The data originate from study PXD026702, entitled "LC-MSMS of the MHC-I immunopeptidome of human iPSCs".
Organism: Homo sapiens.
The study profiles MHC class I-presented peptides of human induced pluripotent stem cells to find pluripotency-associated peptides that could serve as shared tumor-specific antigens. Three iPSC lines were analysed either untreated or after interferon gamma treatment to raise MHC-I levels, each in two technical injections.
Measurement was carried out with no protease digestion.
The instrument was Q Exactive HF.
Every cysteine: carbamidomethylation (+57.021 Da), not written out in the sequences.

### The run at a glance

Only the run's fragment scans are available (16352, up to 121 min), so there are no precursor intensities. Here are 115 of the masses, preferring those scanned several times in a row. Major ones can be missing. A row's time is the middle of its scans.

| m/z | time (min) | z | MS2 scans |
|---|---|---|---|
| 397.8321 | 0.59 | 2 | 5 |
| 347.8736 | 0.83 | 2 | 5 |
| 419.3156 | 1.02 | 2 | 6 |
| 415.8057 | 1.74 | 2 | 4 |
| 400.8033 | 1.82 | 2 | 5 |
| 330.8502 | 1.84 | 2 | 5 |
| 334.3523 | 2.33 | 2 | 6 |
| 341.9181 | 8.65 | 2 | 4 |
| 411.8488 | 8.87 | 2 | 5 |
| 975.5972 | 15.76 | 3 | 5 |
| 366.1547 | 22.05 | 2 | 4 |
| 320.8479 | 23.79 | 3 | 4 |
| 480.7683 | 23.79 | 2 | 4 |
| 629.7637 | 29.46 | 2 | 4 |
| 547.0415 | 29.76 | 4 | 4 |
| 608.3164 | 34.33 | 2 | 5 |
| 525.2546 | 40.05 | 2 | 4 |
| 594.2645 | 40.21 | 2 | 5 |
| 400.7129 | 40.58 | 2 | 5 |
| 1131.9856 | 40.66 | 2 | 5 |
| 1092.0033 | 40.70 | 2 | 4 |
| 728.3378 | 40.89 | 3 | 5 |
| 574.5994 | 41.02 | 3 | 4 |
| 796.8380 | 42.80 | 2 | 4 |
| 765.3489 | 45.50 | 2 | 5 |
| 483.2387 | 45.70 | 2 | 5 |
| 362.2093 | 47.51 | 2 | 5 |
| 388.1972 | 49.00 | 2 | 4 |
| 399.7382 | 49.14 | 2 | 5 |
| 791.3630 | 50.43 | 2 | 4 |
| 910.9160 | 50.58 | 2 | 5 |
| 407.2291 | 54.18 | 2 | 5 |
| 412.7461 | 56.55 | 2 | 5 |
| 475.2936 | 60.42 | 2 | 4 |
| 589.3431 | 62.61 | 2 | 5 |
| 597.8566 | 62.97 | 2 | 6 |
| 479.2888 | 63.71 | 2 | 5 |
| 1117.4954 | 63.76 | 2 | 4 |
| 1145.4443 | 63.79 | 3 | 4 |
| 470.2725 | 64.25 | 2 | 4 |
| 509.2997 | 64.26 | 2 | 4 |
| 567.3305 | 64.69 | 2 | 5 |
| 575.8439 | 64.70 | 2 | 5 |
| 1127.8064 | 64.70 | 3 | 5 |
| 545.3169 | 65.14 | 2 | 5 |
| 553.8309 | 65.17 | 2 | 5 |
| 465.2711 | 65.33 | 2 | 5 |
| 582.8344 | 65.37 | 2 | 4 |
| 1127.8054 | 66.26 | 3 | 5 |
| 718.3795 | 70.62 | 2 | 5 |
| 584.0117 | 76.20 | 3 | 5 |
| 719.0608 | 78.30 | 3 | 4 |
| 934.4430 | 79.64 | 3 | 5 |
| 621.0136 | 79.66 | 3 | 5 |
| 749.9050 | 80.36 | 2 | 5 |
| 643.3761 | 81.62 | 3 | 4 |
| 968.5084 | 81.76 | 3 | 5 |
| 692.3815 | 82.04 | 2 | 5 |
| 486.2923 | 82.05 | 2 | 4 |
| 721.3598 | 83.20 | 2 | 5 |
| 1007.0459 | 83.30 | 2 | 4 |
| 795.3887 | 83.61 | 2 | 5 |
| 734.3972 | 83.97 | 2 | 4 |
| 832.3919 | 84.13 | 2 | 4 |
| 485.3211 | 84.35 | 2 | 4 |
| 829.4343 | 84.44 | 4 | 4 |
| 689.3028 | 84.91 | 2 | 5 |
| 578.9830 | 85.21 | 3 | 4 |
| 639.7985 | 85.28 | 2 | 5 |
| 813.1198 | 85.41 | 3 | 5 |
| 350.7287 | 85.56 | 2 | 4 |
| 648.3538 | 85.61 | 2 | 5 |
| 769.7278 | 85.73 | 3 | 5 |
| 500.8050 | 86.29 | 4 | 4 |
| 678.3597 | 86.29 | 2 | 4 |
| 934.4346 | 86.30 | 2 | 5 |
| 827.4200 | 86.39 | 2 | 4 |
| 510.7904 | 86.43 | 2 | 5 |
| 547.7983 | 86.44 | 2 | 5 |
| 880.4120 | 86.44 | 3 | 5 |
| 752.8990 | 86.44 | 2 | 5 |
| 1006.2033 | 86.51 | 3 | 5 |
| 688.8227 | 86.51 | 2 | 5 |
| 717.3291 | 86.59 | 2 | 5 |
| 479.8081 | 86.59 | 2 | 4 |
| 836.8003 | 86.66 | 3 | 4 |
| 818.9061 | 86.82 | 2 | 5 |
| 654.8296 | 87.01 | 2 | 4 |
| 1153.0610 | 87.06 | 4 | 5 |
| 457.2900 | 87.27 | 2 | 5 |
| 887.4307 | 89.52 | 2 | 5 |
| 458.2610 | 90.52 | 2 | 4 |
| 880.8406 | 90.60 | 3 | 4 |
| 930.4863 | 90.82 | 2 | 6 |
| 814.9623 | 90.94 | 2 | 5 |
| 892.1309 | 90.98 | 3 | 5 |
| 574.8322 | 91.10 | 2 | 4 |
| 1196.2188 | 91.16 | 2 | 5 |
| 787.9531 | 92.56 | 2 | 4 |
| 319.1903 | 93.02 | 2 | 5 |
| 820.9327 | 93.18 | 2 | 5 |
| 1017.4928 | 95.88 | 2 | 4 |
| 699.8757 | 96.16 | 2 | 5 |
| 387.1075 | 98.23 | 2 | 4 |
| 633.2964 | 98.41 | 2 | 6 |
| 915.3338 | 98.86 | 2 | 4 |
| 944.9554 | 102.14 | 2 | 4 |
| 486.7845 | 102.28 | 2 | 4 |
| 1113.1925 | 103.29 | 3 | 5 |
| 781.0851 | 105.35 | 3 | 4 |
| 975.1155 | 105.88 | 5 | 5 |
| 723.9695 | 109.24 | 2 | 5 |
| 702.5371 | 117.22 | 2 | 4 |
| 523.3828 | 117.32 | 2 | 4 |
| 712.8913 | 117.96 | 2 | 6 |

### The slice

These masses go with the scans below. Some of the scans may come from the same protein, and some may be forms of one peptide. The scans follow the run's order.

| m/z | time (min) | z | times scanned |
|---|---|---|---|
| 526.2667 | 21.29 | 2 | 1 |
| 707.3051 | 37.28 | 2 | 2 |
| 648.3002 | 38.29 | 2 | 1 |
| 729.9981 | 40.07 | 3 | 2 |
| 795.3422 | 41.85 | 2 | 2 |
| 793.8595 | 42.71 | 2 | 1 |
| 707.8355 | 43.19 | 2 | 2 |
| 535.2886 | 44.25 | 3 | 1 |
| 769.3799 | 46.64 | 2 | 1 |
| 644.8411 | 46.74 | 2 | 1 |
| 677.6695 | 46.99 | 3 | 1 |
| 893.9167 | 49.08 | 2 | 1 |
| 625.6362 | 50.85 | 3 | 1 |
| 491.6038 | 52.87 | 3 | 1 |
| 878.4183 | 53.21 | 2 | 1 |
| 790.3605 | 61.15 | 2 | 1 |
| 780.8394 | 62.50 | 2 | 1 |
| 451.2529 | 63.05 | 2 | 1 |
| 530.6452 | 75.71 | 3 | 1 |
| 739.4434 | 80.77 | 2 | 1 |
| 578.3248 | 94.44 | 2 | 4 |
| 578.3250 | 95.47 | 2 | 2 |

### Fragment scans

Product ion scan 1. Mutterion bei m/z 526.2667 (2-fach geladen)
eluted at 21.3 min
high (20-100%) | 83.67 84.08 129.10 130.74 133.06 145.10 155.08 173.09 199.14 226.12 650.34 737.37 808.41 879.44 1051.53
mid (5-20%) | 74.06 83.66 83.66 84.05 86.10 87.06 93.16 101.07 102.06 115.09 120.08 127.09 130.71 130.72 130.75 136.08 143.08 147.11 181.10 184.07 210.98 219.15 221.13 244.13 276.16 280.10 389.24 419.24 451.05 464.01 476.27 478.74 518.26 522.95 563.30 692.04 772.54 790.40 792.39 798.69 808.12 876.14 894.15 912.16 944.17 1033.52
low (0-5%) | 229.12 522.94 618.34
Call: ATAASSSSLEK
Chance of being right: 99%
Source protein: Actin, cytoplasmic 2 (ACTG1, P63261) (or a close relative)
Fragment ions: y1 at 147.11 | y2 at 276.16 | y3 at 389.24 | y4 at 476.27 | y5 at 563.30 | y6 at 650.34 | y7 at 737.37 | y8 at 808.41 | y9 at 879.44 | b2 at 173.09 | b3 at 244.13 | y1-H2O at 129.10 | y8-H2O at 790.40 | b2-H2O at 155.08 | b3-H2O at 226.12 | a2 at 145.10 | parent at 1051.53 | int AA-CO at 115.09 | int AA at 143.08 | imm. T at 74.06 | imm. E-H2O at 84.05 | imm. K-NH3 at 84.08 | imm. L/I at 86.10 | imm. E at 102.06

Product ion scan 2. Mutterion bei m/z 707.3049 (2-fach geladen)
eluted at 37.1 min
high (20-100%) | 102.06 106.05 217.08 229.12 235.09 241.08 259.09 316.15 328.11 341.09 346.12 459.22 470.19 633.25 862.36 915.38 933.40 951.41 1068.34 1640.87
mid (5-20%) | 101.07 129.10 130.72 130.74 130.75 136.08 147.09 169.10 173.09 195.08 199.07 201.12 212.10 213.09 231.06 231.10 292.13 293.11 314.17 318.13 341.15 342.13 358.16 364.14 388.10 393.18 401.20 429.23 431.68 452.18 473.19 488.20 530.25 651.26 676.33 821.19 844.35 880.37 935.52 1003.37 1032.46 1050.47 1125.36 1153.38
Call: EETQYQTAVEES
Chance of being right: 99%
Source protein: E3 ubiquitin-protein ligase RNF138 (RNF138, Q8WVD3)
Fragment ions: y1 at 106.05 | y2 at 235.09 | y3 at 364.14 | b2 at 259.09 | b4 at 488.20 | b5 at 651.26 | b7 at 880.37 | b8 at 951.41 | b9 at 1050.47 | y2-H2O at 217.08 | y3-H2O at 346.12 | b2-H2O at 241.08 | b3-H2O at 342.13 | b4-H2O at 470.19 | b5-H2O at 633.25 | b7-H2O at 862.36 | b8-H2O at 933.40 | b9-H2O at 1032.46 | a1 at 102.06 | a2 at 231.10 | int TA at 173.09 | int VE-CO at 201.12 | int VE at 229.12 | int QY at 292.13 | int VEE at 358.16 | int TQY at 393.18 | int TAVE at 401.20 | imm. Q at 101.07 | imm. Y at 136.08

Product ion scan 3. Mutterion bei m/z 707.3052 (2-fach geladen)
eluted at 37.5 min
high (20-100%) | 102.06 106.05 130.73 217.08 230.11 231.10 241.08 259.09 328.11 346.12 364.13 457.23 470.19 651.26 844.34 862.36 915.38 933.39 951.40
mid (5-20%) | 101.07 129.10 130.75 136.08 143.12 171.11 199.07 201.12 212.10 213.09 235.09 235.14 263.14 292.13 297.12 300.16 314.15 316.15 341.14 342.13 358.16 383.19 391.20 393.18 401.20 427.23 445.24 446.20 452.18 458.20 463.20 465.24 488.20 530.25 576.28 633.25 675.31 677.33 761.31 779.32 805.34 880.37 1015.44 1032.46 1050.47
The same precursor as scan 2 and at about the same time. Shared peaks include scan 2's b4, b5, b7, b8, b9, y1, y2 and y3.
Call: EETQYQTAVEES
Chance of being right: 99%
Source protein: E3 ubiquitin-protein ligase RNF138 (RNF138, Q8WVD3)
Fragment ions: y1 at 106.05 | y2 at 235.09 | y3 at 364.13 | y4 at 463.20 | b2 at 259.09 | b4 at 488.20 | b5 at 651.26 | b6 at 779.32 | b7 at 880.37 | b8 at 951.40 | b9 at 1050.47 | y2-H2O at 217.08 | y3-H2O at 346.12 | b2-H2O at 241.08 | b3-H2O at 342.13 | b4-H2O at 470.19 | b5-H2O at 633.25 | b6-H2O at 761.31 | b7-H2O at 862.36 | b8-H2O at 933.39 | b9-H2O at 1032.46 | a1 at 102.06 | a2 at 231.10 | int AV-CO at 143.12 | int AV at 171.11 | int TQ-H2O at 212.10 | int TQ at 230.11 | int QY at 292.13 | int AVE at 300.16 | int VEE at 358.16 | int TQY at 393.18 | int TAVE at 401.20 | imm. Q at 101.07 | imm. Y at 136.08

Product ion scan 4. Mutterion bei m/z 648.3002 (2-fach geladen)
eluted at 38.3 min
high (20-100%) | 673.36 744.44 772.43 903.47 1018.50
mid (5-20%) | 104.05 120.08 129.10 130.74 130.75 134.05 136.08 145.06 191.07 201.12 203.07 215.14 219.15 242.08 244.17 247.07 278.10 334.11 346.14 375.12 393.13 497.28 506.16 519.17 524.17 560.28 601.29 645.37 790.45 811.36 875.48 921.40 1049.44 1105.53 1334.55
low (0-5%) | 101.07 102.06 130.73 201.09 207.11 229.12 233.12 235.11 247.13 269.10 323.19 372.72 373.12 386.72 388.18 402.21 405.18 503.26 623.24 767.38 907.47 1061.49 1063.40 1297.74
Call: SGRTTGIVMDSGD
Chance of being right: 99%
Source protein: Actin, cytoplasmic 2 (ACTG1, P63261) (or a close relative)
Fragment ions: y1 at 134.05 | y2 at 191.07 | y3 at 278.10 | y4 at 393.13 | y5 at 524.17 | y6 at 623.24 | b2 at 145.06 | b4 at 402.21 | b5 at 503.26 | b6 at 560.28 | b7 at 673.36 | b8 at 772.43 | b8++ at 386.72 | b9 at 903.47 | b10 at 1018.50 | b11 at 1105.53 | y4-H2O at 375.12 | y5-H2O at 506.16 | a7 at 645.37 | a8 at 744.44 | a9 at 875.48 | int DS at 203.07 | int MD at 247.07 | int MDS at 334.11 | int VMD at 346.14 | imm. M at 104.05

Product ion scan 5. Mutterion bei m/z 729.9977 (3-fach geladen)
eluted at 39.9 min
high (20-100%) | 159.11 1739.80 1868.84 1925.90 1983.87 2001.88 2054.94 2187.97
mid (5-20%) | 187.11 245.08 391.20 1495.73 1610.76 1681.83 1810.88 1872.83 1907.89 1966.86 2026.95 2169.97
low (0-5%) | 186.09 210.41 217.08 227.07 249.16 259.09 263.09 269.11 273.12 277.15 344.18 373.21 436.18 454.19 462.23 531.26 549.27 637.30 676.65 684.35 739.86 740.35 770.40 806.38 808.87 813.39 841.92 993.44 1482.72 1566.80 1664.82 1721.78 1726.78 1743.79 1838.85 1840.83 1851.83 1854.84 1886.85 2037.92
Call: SVEEQIKRNRYYDEDED
Chance of being right: 99%
Source protein: LIM domain and actin-binding protein 1 (LIMA1, Q9UHB6)
Fragment ions: y2 at 263.09 | y13 at 1743.79 | y14 at 1872.83 | y15 at 2001.88 | b2 at 187.11 | b12 at 1566.80 | b13 at 1681.83 | b14 at 1810.88 | b15 at 1925.90 | b16 at 2054.94 | y2-H2O at 245.08 | y13-NH3 at 1726.78 | y14-H2O at 1854.84 | y15-H2O at 1983.87 | b13-NH3 at 1664.82 | b15-H2O at 1907.89 | b16-NH3 at 2037.92 | a2 at 159.11 | a16 at 2026.95 | parent at 2187.97 | int EE at 259.09

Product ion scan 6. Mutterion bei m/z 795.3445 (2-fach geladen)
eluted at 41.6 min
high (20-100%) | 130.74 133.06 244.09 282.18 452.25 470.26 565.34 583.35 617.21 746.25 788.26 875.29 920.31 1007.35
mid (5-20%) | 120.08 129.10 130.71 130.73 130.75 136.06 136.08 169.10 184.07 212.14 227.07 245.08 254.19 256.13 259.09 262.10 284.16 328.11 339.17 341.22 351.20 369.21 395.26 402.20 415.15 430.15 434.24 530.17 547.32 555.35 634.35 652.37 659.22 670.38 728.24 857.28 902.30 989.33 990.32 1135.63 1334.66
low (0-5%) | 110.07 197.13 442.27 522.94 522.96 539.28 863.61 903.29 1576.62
Call: LTSPAISPDDSDEEN
Chance of being right: 90%
Source protein: DNA-directed RNA polymerase II subunit RPB1 (POLR2A, P24928)
Fragment ions: y1 at 133.06 | y2 at 262.10 | y8 at 920.31 | y9 at 1007.35 | b5 at 470.26 | b6 at 583.35 | b7 at 670.38 | y2-H2O at 244.09 | y2-NH3 at 245.08 | y8-H2O at 902.30 | y8-NH3 at 903.29 | y9-H2O at 989.33 | y9-NH3 at 990.32 | b2-H2O at 197.13 | b3-H2O at 284.16 | b5-H2O at 452.25 | b6-H2O at 565.34 | b7-H2O at 652.37 | a5 at 442.27 | a6 at 555.35 | int PA at 169.10 | int SPA at 256.13 | int EE at 259.09 | int PAI at 282.18 | int PDD at 328.11 | int SPAI at 369.21 | int SPDD at 415.15 | int PDDSD at 530.17 | int PDDSDE at 659.22

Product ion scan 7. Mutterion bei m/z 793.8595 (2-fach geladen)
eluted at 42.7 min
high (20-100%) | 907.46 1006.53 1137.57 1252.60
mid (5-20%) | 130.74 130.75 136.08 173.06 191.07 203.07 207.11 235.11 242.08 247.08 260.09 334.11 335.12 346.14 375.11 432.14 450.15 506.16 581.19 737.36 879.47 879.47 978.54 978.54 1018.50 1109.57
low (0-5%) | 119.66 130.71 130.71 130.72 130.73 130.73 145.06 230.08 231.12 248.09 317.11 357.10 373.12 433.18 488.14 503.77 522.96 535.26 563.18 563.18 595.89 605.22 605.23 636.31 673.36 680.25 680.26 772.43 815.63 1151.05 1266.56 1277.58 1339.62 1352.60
Call: YASGRTTGIVMDSGDG
Chance of being right: 99%
Source protein: Actin, cytoplasmic 2 (ACTG1, P63261) (or a close relative)
Fragment ions: y2 at 191.07 | y3 at 248.09 | y4 at 335.12 | y5 at 450.15 | y6 at 581.19 | y7 at 680.26 | y14 at 1352.60 | b2 at 235.11 | b5 at 535.26 | b6 at 636.31 | b7 at 737.36 | b9 at 907.46 | b10 at 1006.53 | b10++ at 503.77 | b11 at 1137.57 | b12 at 1252.60 | b13 at 1339.62 | y2-H2O at 173.06 | y3-H2O at 230.08 | y4-H2O at 317.11 | y5-H2O at 432.14 | y6-H2O at 563.18 | a2 at 207.11 | a9 at 879.47 | a10 at 978.54 | a11 at 1109.57 | int SG at 145.06 | int DS at 203.07 | int VM at 231.12 | int DSG-H2O at 242.08 | int MD at 247.08 | int DSG at 260.09 | int MDS at 334.11 | int VMD at 346.14 | int DSGD at 375.11 | int VMDS at 433.18 | imm. Y at 136.08

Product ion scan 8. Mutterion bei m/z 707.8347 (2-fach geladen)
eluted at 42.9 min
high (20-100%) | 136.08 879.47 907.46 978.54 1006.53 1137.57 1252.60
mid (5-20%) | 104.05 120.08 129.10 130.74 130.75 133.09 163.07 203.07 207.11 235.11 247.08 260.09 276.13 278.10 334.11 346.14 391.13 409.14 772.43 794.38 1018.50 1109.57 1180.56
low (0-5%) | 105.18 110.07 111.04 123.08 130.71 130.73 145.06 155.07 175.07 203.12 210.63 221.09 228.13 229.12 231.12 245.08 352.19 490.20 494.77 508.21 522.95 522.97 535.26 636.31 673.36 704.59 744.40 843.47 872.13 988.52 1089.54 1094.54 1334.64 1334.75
Against scan 7, this peptide measures about 172.05 Da lighter. The peaks in common include that scan's b2, b5, b6, b9, b10, b11 and b12. Moved by the same mass: scan 7's y4 to 163.07 (y2 here), y5 to 278.10 (y3 here), y6 to 409.14 (y4 here), y7 to 508.21 (y5 here), y14 to 1180.56 (y12 here).
Call: YASGRTTGIVMDSG
Chance of being right: 99%
Source protein: Actin, cytoplasmic 2 (ACTG1, P63261) (or a close relative)
Fragment ions: y2 at 163.07 | y3 at 278.10 | y4 at 409.14 | y5 at 508.21 | y12 at 1180.56 | b2 at 235.11 | b5 at 535.26 | b6 at 636.31 | b8 at 794.38 | b9 at 907.46 | b10 at 1006.53 | b11 at 1137.57 | b12 at 1252.60 | y2-H2O at 145.06 | y3-H2O at 260.09 | y4-H2O at 391.13 | y5-H2O at 490.20 | y10-H2O at 1018.50 | b10-H2O at 988.52 | b10-H2O++ at 494.77 | a2 at 207.11 | a9 at 879.47 | a10 at 978.54 | a11 at 1109.57 | int DS-CO at 175.07 | int DS at 203.07 | int VM-CO at 203.12 | int VM at 231.12 | int MD at 247.08 | int MDS at 334.11 | int VMD at 346.14 | imm. M at 104.05 | imm. Y at 136.08

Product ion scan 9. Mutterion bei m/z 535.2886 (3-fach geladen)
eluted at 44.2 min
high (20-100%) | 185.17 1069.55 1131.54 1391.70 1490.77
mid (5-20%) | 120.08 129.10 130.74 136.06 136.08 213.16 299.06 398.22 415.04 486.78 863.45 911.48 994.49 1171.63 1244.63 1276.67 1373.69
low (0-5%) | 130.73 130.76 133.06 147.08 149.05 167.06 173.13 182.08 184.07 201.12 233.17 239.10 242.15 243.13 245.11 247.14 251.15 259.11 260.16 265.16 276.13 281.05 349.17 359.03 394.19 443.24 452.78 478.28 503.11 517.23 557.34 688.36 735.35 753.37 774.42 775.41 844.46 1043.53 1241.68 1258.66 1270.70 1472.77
Call: IVFLHMKEKEKSD
Chance of being right: 99%
Source protein: Dolichyl-diphosphooligosaccharide--protein glycosyltransferase 48 kDa subunit (DDOST, P39656)
Fragment ions: y3 at 349.17 | y6 at 735.35 | y7 at 863.45 | y8 at 994.49 | y10 at 1244.63 | y11 at 1391.70 | y12 at 1490.77 | b2 at 213.16 | y11-H2O at 1373.69 | y12-H2O at 1472.77 | a2 at 185.17 | int VF at 247.14 | int LH at 251.15 | int FLH at 398.22 | imm. F at 120.08

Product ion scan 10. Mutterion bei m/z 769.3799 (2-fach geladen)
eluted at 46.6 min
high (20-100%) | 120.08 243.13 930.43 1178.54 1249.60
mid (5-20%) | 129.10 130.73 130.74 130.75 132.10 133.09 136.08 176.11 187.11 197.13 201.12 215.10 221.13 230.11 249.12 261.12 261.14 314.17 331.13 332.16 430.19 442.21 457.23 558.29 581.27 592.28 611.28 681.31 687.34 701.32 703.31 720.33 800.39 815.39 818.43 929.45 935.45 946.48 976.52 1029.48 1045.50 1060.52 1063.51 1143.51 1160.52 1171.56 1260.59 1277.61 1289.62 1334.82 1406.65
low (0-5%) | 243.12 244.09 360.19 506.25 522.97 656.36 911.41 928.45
Call: FTTQNQKSQDVEL
Chance of being right: 99%
Source protein: LIM domain and actin-binding protein 1 (LIMA1, Q9UHB6)
Fragment ions: y1 at 132.10 | y2 at 261.14 | y7 at 818.43 | y8 at 946.48 | y9 at 1060.52 | y11 at 1289.62 | b2 at 249.12 | b5 at 592.28 | b6 at 720.33 | b8 at 935.45 | b9 at 1063.51 | b10 at 1178.54 | b11 at 1277.61 | b12 at 1406.65 | y2-H2O at 243.13 | y4-H2O at 457.23 | y8-NH3 at 929.45 | y10-NH3 at 1171.56 | y12-NH3++ at 687.34 | b3-H2O at 332.16 | b6-NH3 at 703.31 | b9-H2O at 1045.50 | b10-H2O at 1160.52 | b10-NH3++ at 581.27 | b11-NH3 at 1260.59 | a2 at 221.13 | int DV-CO at 187.11 | int DV at 215.10 | int TQ at 230.11 | int QD at 244.09 | int SQD at 331.13 | int SQDV at 430.19 | imm. F at 120.08

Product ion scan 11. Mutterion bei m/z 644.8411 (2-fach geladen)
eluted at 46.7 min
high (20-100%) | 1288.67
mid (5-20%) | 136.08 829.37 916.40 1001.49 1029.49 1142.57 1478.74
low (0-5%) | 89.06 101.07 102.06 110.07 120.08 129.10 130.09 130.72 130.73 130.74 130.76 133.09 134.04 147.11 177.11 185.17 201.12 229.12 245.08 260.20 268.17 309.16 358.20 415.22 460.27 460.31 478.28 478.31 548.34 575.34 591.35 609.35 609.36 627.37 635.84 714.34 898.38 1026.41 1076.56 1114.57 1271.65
Call: RELAEDDSILK
Chance of being right: 99%
Source protein: ATP synthase F(0) complex subunit e, mitochondrial (ATP5ME, P56385)
Fragment ions: y1 at 147.11 | y2 at 260.20 | y4 at 460.31 | y5 at 575.34 | b6 at 714.34 | b7 at 829.37 | b8 at 916.40 | b9 at 1029.49 | b10 at 1142.57 | y1-H2O at 129.10 | y1-NH3 at 130.09 | y10-H2O at 1114.57 | b8-H2O at 898.38 | a9 at 1001.49 | parent-H2O++ at 635.84 | parent at 1288.67 | imm. E at 102.06

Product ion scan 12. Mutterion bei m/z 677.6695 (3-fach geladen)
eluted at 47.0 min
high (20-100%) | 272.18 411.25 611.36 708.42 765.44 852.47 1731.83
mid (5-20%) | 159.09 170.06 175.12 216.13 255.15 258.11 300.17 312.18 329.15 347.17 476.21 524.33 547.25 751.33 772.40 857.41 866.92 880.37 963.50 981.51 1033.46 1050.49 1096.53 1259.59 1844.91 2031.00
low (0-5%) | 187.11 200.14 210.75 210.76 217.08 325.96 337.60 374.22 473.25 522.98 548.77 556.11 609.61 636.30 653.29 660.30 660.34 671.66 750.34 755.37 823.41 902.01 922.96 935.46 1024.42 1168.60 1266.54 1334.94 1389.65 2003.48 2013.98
Call: WISKQEYDESGPSIVHR
Chance of being right: 99%
Source protein: Actin, cytoplasmic 2 (ACTG1, P63261) (or a close relative)
Fragment ions: y1 at 175.12 | y2 at 312.18 | y3 at 411.25 | y4 at 524.33 | y5 at 611.36 | y6 at 708.42 | y7 at 765.44 | y8 at 852.47 | y9 at 981.51 | y10 at 1096.53 | y10++ at 548.77 | y11 at 1259.59 | y15 at 1731.83 | y16 at 1844.91 | y16++ at 922.96 | b2 at 300.17 | b6 at 772.40 | b7 at 935.46 | b8 at 1050.49 | y7-H2O++ at 374.22 | y9-H2O at 963.50 | y13-NH3++ at 750.34 | y15-H2O++ at 857.41 | b6-NH3 at 755.37 | b8-NH3 at 1033.46 | b11-H2O++ at 653.29 | a2 at 272.18 | parent-H2O+++ at 671.66 | parent at 2031.00 | int SK at 216.13 | int ES at 217.08 | int QE at 258.11 | int SGPS at 329.15 | imm. W at 159.09

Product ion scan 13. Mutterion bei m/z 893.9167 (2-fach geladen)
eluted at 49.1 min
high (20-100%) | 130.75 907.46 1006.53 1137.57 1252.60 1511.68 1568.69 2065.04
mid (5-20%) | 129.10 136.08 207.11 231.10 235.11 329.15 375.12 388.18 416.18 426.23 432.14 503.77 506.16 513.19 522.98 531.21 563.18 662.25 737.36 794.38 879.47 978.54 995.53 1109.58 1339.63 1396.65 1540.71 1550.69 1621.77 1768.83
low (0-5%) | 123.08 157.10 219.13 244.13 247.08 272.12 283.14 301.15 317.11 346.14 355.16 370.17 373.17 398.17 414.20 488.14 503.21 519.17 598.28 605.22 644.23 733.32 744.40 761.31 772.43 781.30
Compared with scan 7, this peptide measures about 200.11 Da heavier. Recurring here: scan 7's b2, b7, b9, b10, b10++, b11, b12 and b13. Moved by the same mass: scan 7's y6 to 781.30 (y8 here).
Call: YASGRTTGIVMDSGDGVT
Chance of being right: 99%
Source protein: Actin, cytoplasmic 2 (ACTG1, P63261) (or a close relative)
Fragment ions: y2 at 219.13 | y8 at 781.30 | b2 at 235.11 | b7 at 737.36 | b8 at 794.38 | b9 at 907.46 | b10 at 1006.53 | b10++ at 503.77 | b11 at 1137.57 | b12 at 1252.60 | b13 at 1339.63 | b14 at 1396.65 | b15 at 1511.68 | b16 at 1568.69 | y4-H2O at 373.17 | b16-H2O at 1550.69 | a2 at 207.11 | a9 at 879.47 | a10 at 978.54 | a11 at 1109.58 | a16 at 1540.71 | int GV-CO at 129.10 | int GV at 157.10 | int MD at 247.08 | int DGV at 272.12 | int SGDG at 317.11 | int GDGV at 329.15 | int VMD at 346.14 | int DSGD at 375.12 | imm. Y at 136.08

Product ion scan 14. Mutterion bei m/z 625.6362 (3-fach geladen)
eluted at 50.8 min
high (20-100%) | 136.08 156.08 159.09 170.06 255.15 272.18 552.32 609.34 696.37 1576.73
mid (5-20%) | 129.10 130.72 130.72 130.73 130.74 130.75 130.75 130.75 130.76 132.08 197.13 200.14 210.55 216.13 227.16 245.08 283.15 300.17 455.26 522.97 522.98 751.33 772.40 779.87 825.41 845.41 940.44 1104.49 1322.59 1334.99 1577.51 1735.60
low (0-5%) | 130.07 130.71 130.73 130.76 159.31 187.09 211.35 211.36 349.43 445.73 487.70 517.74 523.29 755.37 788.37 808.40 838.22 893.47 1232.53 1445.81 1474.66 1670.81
Against scan 12, the neutral mass is about 156.10 Da lighter. The peaks in common include scan 12's b2 and b6. Moved by the same mass: scan 12's y2 to 156.08 (y1 here), y3 to 255.15 (y2 here), y5 to 455.26 (y4 here), y6 to 552.32 (y5 here), y7 to 609.34 (y6 here).
Call: WISKQEYDESGPSIVH
Chance of being right: 99%
Source protein: Actin, cytoplasmic 2 (ACTG1, P63261) (or a close relative)
Fragment ions: y1 at 156.08 | y2 at 255.15 | y4 at 455.26 | y5 at 552.32 | y6 at 609.34 | y7 at 696.37 | y8 at 825.41 | y9 at 940.44 | y11 at 1232.53 | y14++ at 788.37 | b2 at 300.17 | b6 at 772.40 | y14-NH3++ at 779.87 | y15-H2O at 1670.81 | b6-NH3 at 755.37 | a2 at 272.18 | int SK at 216.13 | int DE at 245.08 | imm. Y at 136.08 | imm. W at 159.09

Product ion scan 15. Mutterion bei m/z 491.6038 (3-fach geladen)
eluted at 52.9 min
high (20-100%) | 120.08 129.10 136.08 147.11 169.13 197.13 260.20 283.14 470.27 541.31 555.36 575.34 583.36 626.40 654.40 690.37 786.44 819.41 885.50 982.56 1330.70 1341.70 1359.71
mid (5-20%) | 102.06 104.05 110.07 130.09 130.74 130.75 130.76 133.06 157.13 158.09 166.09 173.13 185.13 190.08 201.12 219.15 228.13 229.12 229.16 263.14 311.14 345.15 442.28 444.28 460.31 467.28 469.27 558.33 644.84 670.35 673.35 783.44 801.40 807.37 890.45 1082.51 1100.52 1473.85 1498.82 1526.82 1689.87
Against scan 11, this peptide measures about 184.12 Da heavier. Recurring here: scan 11's y1, y2, y4 and y5. Shifted by that mass: that scan's b8 to 1100.52 (b10 here).
Call: IARELAEDDSILK
Chance of being right: 99%
Source protein: ATP synthase F(0) complex subunit e, mitochondrial (ATP5ME, P56385)
Fragment ions: y1 at 147.11 | y2 at 260.20 | y4 at 460.31 | y5 at 575.34 | y6 at 690.37 | y7 at 819.41 | y8 at 890.45 | y11++ at 644.84 | y12 at 1359.71 | b2 at 185.13 | b4 at 470.27 | b5 at 583.36 | b6 at 654.40 | b7 at 783.44 | b10 at 1100.52 | y1-H2O at 129.10 | y1-NH3 at 130.09 | y7-H2O at 801.40 | y12-H2O at 1341.70 | b10-H2O at 1082.51 | a2 at 157.13 | a4 at 442.28 | a5 at 555.36 | a6 at 626.40 | imm. E at 102.06

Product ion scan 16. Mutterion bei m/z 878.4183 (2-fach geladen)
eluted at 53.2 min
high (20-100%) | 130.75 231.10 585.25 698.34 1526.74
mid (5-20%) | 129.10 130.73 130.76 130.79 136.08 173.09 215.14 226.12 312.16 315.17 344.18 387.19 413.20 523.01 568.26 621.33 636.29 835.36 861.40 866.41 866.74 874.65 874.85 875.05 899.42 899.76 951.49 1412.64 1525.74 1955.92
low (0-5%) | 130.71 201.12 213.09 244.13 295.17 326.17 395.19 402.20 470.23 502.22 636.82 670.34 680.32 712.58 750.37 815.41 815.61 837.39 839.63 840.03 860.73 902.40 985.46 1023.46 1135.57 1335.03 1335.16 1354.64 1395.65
Compared with scan 1, the neutral mass is about 704.30 Da heavier. The peaks in common include that scan's b2 and b3. Shifted by that mass: scan 1's y6 to 1354.64 (y12 here).
Call: ATAASSSSLEKSYELPD
Chance of being right: 90%
Source protein: Actin, cytoplasmic 2 (ACTG1, P63261) (or a close relative)
Fragment ions: y2 at 231.10 | y3 at 344.18 | y5 at 636.29 | y12 at 1354.64 | b2 at 173.09 | b3 at 244.13 | b4 at 315.17 | b5 at 402.20 | b14 at 1412.64 | b15 at 1525.74 | y2-H2O at 213.09 | y3-H2O at 326.17 | b3-H2O at 226.12 | imm. Y at 136.08 | b15 iso1 at 1526.74

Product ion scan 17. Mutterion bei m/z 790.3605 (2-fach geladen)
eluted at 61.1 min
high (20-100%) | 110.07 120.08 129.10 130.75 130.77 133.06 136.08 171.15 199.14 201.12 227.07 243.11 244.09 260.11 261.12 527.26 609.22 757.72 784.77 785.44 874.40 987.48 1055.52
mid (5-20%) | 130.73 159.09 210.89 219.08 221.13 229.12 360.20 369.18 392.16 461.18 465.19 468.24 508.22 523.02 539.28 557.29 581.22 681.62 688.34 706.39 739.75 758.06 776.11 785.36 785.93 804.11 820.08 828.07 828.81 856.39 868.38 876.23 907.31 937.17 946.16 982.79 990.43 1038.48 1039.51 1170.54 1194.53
Call: VVEGTAMDALNSMQN
Chance of being right: 99%
Source protein: Protein phosphatase methylesterase 1 (PPME1, Q9Y570)
Fragment ions: y1 at 133.06 | y2 at 261.12 | y3 at 392.16 | b2 at 199.14 | b6 at 557.29 | b7 at 688.34 | b9 at 874.40 | b10 at 987.48 | y2-H2O at 243.11 | y2-NH3 at 244.09 | y4-H2O at 461.18 | b5-H2O at 468.24 | b6-H2O at 539.28 | b9-H2O at 856.39 | b12-H2O at 1170.54 | a2 at 171.15

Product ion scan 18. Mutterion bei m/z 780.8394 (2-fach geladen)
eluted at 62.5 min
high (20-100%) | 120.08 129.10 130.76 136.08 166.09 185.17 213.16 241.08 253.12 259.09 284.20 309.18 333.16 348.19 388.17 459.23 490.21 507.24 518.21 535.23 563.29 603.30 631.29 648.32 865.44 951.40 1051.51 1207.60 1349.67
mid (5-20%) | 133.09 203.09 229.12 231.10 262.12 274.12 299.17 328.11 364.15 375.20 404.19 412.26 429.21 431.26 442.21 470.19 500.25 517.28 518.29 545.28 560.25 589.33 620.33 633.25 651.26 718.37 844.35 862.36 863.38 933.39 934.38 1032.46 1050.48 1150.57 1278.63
Against scan 3, the neutral mass is about 147.07 Da heavier. Shared peaks include scan 3's b2, b5, b8 and b9. Moved by the same mass: scan 3's y1 to 253.12 (y2 here).
Call: EETQYQTAVEESF
Chance of being right: 99%
Source protein: E3 ubiquitin-protein ligase RNF138 (RNF138, Q8WVD3)
Fragment ions: y1 at 166.09 | y2 at 253.12 | b2 at 259.09 | b5 at 651.26 | b8 at 951.40 | b9 at 1050.48 | y3-H2O at 364.15 | b2-H2O at 241.08 | b4-H2O at 470.19 | b5-H2O at 633.25 | b7-H2O at 862.36 | b8-H2O at 933.39 | b8-NH3 at 934.38 | b9-H2O at 1032.46 | a2 at 231.10 | imm. F at 120.08 | imm. Y at 136.08
Likely also present: IVAAGVGEFEAGISKN (2+), giving b2 at 213.16 | b3 at 284.20 | y3 at 348.19 | b5 at 412.26 | y5 at 518.29 | y6 at 589.33 | y7 at 718.37 | y8 at 865.44 | y10 at 1051.51 | y11 at 1150.57 | y12 at 1207.60 | y13 at 1278.63 | y14 at 1349.67

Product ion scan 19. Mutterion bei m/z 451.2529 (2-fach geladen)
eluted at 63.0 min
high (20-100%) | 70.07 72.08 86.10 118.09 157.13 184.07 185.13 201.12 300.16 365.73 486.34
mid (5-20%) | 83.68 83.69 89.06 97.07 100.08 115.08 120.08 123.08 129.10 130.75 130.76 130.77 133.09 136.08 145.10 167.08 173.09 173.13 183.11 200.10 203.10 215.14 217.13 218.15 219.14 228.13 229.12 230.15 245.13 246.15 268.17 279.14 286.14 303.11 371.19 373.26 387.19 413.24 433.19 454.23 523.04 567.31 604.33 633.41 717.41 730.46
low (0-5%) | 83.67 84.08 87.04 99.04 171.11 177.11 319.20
Call: LADLATAQV
Chance of being right: 99%
Source protein: Zinc finger protein ZIC 5 (ZIC5, Q96T25)
Fragment ions: y1 at 118.09 | y2 at 246.15 | b2 at 185.13 | b3 at 300.16 | b4 at 413.24 | y1-H2O at 100.08 | y2-H2O at 228.13 | y2-NH3 at 229.12 | b6-H2O at 567.31 | a2 at 157.13 | int ADLA at 371.19 | imm. V at 72.08 | imm. L/I at 86.10

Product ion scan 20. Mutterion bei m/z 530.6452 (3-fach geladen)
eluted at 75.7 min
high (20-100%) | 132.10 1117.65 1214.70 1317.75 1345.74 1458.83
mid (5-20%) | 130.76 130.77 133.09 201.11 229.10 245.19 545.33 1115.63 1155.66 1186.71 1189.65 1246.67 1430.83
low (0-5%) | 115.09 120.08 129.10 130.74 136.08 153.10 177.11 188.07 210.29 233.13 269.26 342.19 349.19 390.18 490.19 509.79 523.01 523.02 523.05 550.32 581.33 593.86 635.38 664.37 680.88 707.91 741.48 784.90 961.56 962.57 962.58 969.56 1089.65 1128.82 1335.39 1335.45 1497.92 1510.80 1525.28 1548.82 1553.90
Call: RKNKTLGYGVPMLL
Chance of being right: 99%
Source protein: Cytochrome c oxidase assembly protein COX16 homolog, mitochondrial (COX16, Q9P0S2)
Fragment ions: y1 at 132.10 | y2 at 245.19 | b6 at 741.48 | b8 at 961.56 | b9++ at 509.79 | b10 at 1117.65 | b11 at 1214.70 | b12 at 1345.74 | b13 at 1458.83 | b10-H2O++ at 550.32 | b12-H2O++ at 664.37 | a10 at 1089.65 | a11 at 1186.71 | a12 at 1317.75 | a13 at 1430.83 | int PM-CO at 201.11 | int PM at 229.10 | int PML at 342.19 | imm. Y at 136.08

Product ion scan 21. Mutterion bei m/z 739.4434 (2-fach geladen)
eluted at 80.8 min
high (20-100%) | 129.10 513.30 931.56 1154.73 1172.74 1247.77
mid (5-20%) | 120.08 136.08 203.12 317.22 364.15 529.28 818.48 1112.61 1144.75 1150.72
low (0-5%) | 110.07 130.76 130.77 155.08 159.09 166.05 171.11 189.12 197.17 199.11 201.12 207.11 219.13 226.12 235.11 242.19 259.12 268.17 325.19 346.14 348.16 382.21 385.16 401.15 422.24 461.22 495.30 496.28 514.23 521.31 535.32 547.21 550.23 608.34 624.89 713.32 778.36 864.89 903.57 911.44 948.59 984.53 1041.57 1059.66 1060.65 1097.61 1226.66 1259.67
Call: MVPPVQVSPLIKLG
Chance of being right: 75%
Could also be: anything else (25%)
Source protein: ATP synthase F(0) complex subunit e, mitochondrial (ATP5ME, P56385), if the peptide is right
Fragment ions: y2 at 189.12 | y3 at 317.22 | y11 at 1150.72 | y12 at 1247.77 | y2-H2O at 171.11 | a2 at 203.12 | int PVQ at 325.19 | int PPVQ at 422.24 | int PPVQV at 521.31 | int PPVQVS at 608.34

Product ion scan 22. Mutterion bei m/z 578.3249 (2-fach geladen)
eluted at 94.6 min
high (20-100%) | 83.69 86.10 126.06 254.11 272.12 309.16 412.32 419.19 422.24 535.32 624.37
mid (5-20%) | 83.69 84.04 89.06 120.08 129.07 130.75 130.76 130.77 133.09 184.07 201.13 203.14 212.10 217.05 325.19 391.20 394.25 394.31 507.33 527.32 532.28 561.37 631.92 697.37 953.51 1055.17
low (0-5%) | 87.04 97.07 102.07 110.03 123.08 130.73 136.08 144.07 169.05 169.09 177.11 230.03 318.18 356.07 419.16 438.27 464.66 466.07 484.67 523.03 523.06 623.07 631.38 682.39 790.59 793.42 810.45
Call: [+42.0106]-TQFLPPNLLA
Chance of being right: 99%
Source protein: U1 small nuclear ribonucleoprotein 70 kDa (SNRNP70, P08621)
Fragment ions: y2 at 203.14 | y5 at 527.32 | y6 at 624.37 | b1 at 144.07 | b2 at 272.12 | b3 at 419.19 | b4 at 532.28 | b8 at 953.51 | b2-H2O at 254.11 | a3 at 391.20 | int PN at 212.10 | int PPN at 309.16 | int PNL at 325.19 | int LPPN at 422.24 | int PNLL at 438.27 | int PPNLL at 535.32 | imm. Q-NH3 at 84.04 | imm. L/I at 86.10 | imm. F at 120.08

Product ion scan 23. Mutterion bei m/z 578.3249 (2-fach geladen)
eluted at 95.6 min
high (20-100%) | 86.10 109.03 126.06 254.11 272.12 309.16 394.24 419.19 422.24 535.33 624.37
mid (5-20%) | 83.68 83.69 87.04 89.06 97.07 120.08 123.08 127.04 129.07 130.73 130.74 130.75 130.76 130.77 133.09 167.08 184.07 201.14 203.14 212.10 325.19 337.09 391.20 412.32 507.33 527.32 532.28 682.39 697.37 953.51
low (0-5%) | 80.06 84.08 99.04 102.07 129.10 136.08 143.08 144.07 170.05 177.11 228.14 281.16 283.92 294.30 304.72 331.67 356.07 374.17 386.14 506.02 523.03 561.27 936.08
Same precursor as scan 22. The peaks in common include scan 22's b1, b2, b3, b4, b8, y2, y5 and y6.
Call: [+42.0106]-TQFLPPNLLA
Chance of being right: 99%
Source protein: U1 small nuclear ribonucleoprotein 70 kDa (SNRNP70, P08621)
Fragment ions: y2 at 203.14 | y5 at 527.32 | y6 at 624.37 | b1 at 144.07 | b2 at 272.12 | b3 at 419.19 | b4 at 532.28 | b8 at 953.51 | b2-H2O at 254.11 | a3 at 391.20 | int PN at 212.10 | int NL at 228.14 | int PPN at 309.16 | int PNL at 325.19 | int LPPN at 422.24 | int PPNLL at 535.33 | imm. L/I at 86.10 | imm. F at 120.08

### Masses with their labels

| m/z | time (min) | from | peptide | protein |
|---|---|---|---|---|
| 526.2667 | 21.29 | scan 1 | ATAASSSSLEK | ACTG1 (or a close relative) |
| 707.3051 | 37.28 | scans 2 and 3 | EETQYQTAVEES | RNF138 |
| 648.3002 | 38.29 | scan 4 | SGRTTGIVMDSGD | ACTG1 (or a close relative) |
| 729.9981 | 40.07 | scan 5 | SVEEQIKRNRYYDEDED | LIMA1 |
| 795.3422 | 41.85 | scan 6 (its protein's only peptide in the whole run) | LTSPAISPDDSDEEN | POLR2A (rests on one peptide) |
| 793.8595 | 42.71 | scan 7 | YASGRTTGIVMDSGDG | ACTG1 (or a close relative) |
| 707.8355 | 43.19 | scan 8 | YASGRTTGIVMDSG | ACTG1 (or a close relative) |
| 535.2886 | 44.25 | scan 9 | IVFLHMKEKEKSD | DDOST |
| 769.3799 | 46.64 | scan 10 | FTTQNQKSQDVEL | LIMA1 |
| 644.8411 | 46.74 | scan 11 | RELAEDDSILK | ATP5ME |
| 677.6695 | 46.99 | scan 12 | WISKQEYDESGPSIVHR | ACTG1 (or a close relative) |
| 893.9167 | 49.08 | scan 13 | YASGRTTGIVMDSGDGVT | ACTG1 (or a close relative) |
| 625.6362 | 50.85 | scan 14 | WISKQEYDESGPSIVH | ACTG1 (or a close relative) |
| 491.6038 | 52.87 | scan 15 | IARELAEDDSILK | ATP5ME |
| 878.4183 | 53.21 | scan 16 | ATAASSSSLEKSYELPD | ACTG1 (or a close relative) |
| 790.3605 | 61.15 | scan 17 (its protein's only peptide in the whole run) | VVEGTAMDALNSMQN | PPME1 (rests on one peptide) |
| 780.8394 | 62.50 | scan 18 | EETQYQTAVEESF | RNF138 |
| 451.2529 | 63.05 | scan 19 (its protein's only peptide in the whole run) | LADLATAQV | ZIC5 (rests on one peptide) |
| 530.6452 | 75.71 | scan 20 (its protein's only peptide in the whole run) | RKNKTLGYGVPMLL | COX16 (rests on one peptide) |
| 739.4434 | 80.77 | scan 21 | MVPPVQVSPLIKLG (uncertain) | ATP5ME, if the peptide is right |
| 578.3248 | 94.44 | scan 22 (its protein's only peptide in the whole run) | [+42.0106]-TQFLPPNLLA | SNRNP70 (rests on one peptide) |
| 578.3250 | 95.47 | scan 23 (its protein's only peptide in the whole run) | [+42.0106]-TQFLPPNLLA | SNRNP70 (rests on one peptide) |

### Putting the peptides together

- Scans 1, 4, 7, 8, 12, 13, 14 and 16: 8 peptides of Actin, cytoplasmic 2 (ACTG1, P63261). These scans cover residues 143-160, 228-244 and 356-372 of its 375 residues. Each could also come from a close relative.
- Scans 2, 3 and 18: 2 peptides of E3 ubiquitin-protein ligase RNF138 (RNF138, Q8WVD3). These scans cover residues 229-241 of its 245 residues.
- Scans 5 and 10: 2 peptides of LIM domain and actin-binding protein 1 (LIMA1, Q9UHB6). These scans cover residues 719-731 and 741-757 of its 759 residues.
- Scans 11 and 15: 2 peptides of ATP synthase F(0) complex subunit e, mitochondrial (ATP5ME, P56385). These scans cover residues 57-69 of its 69 residues. Scan 21 may belong here too.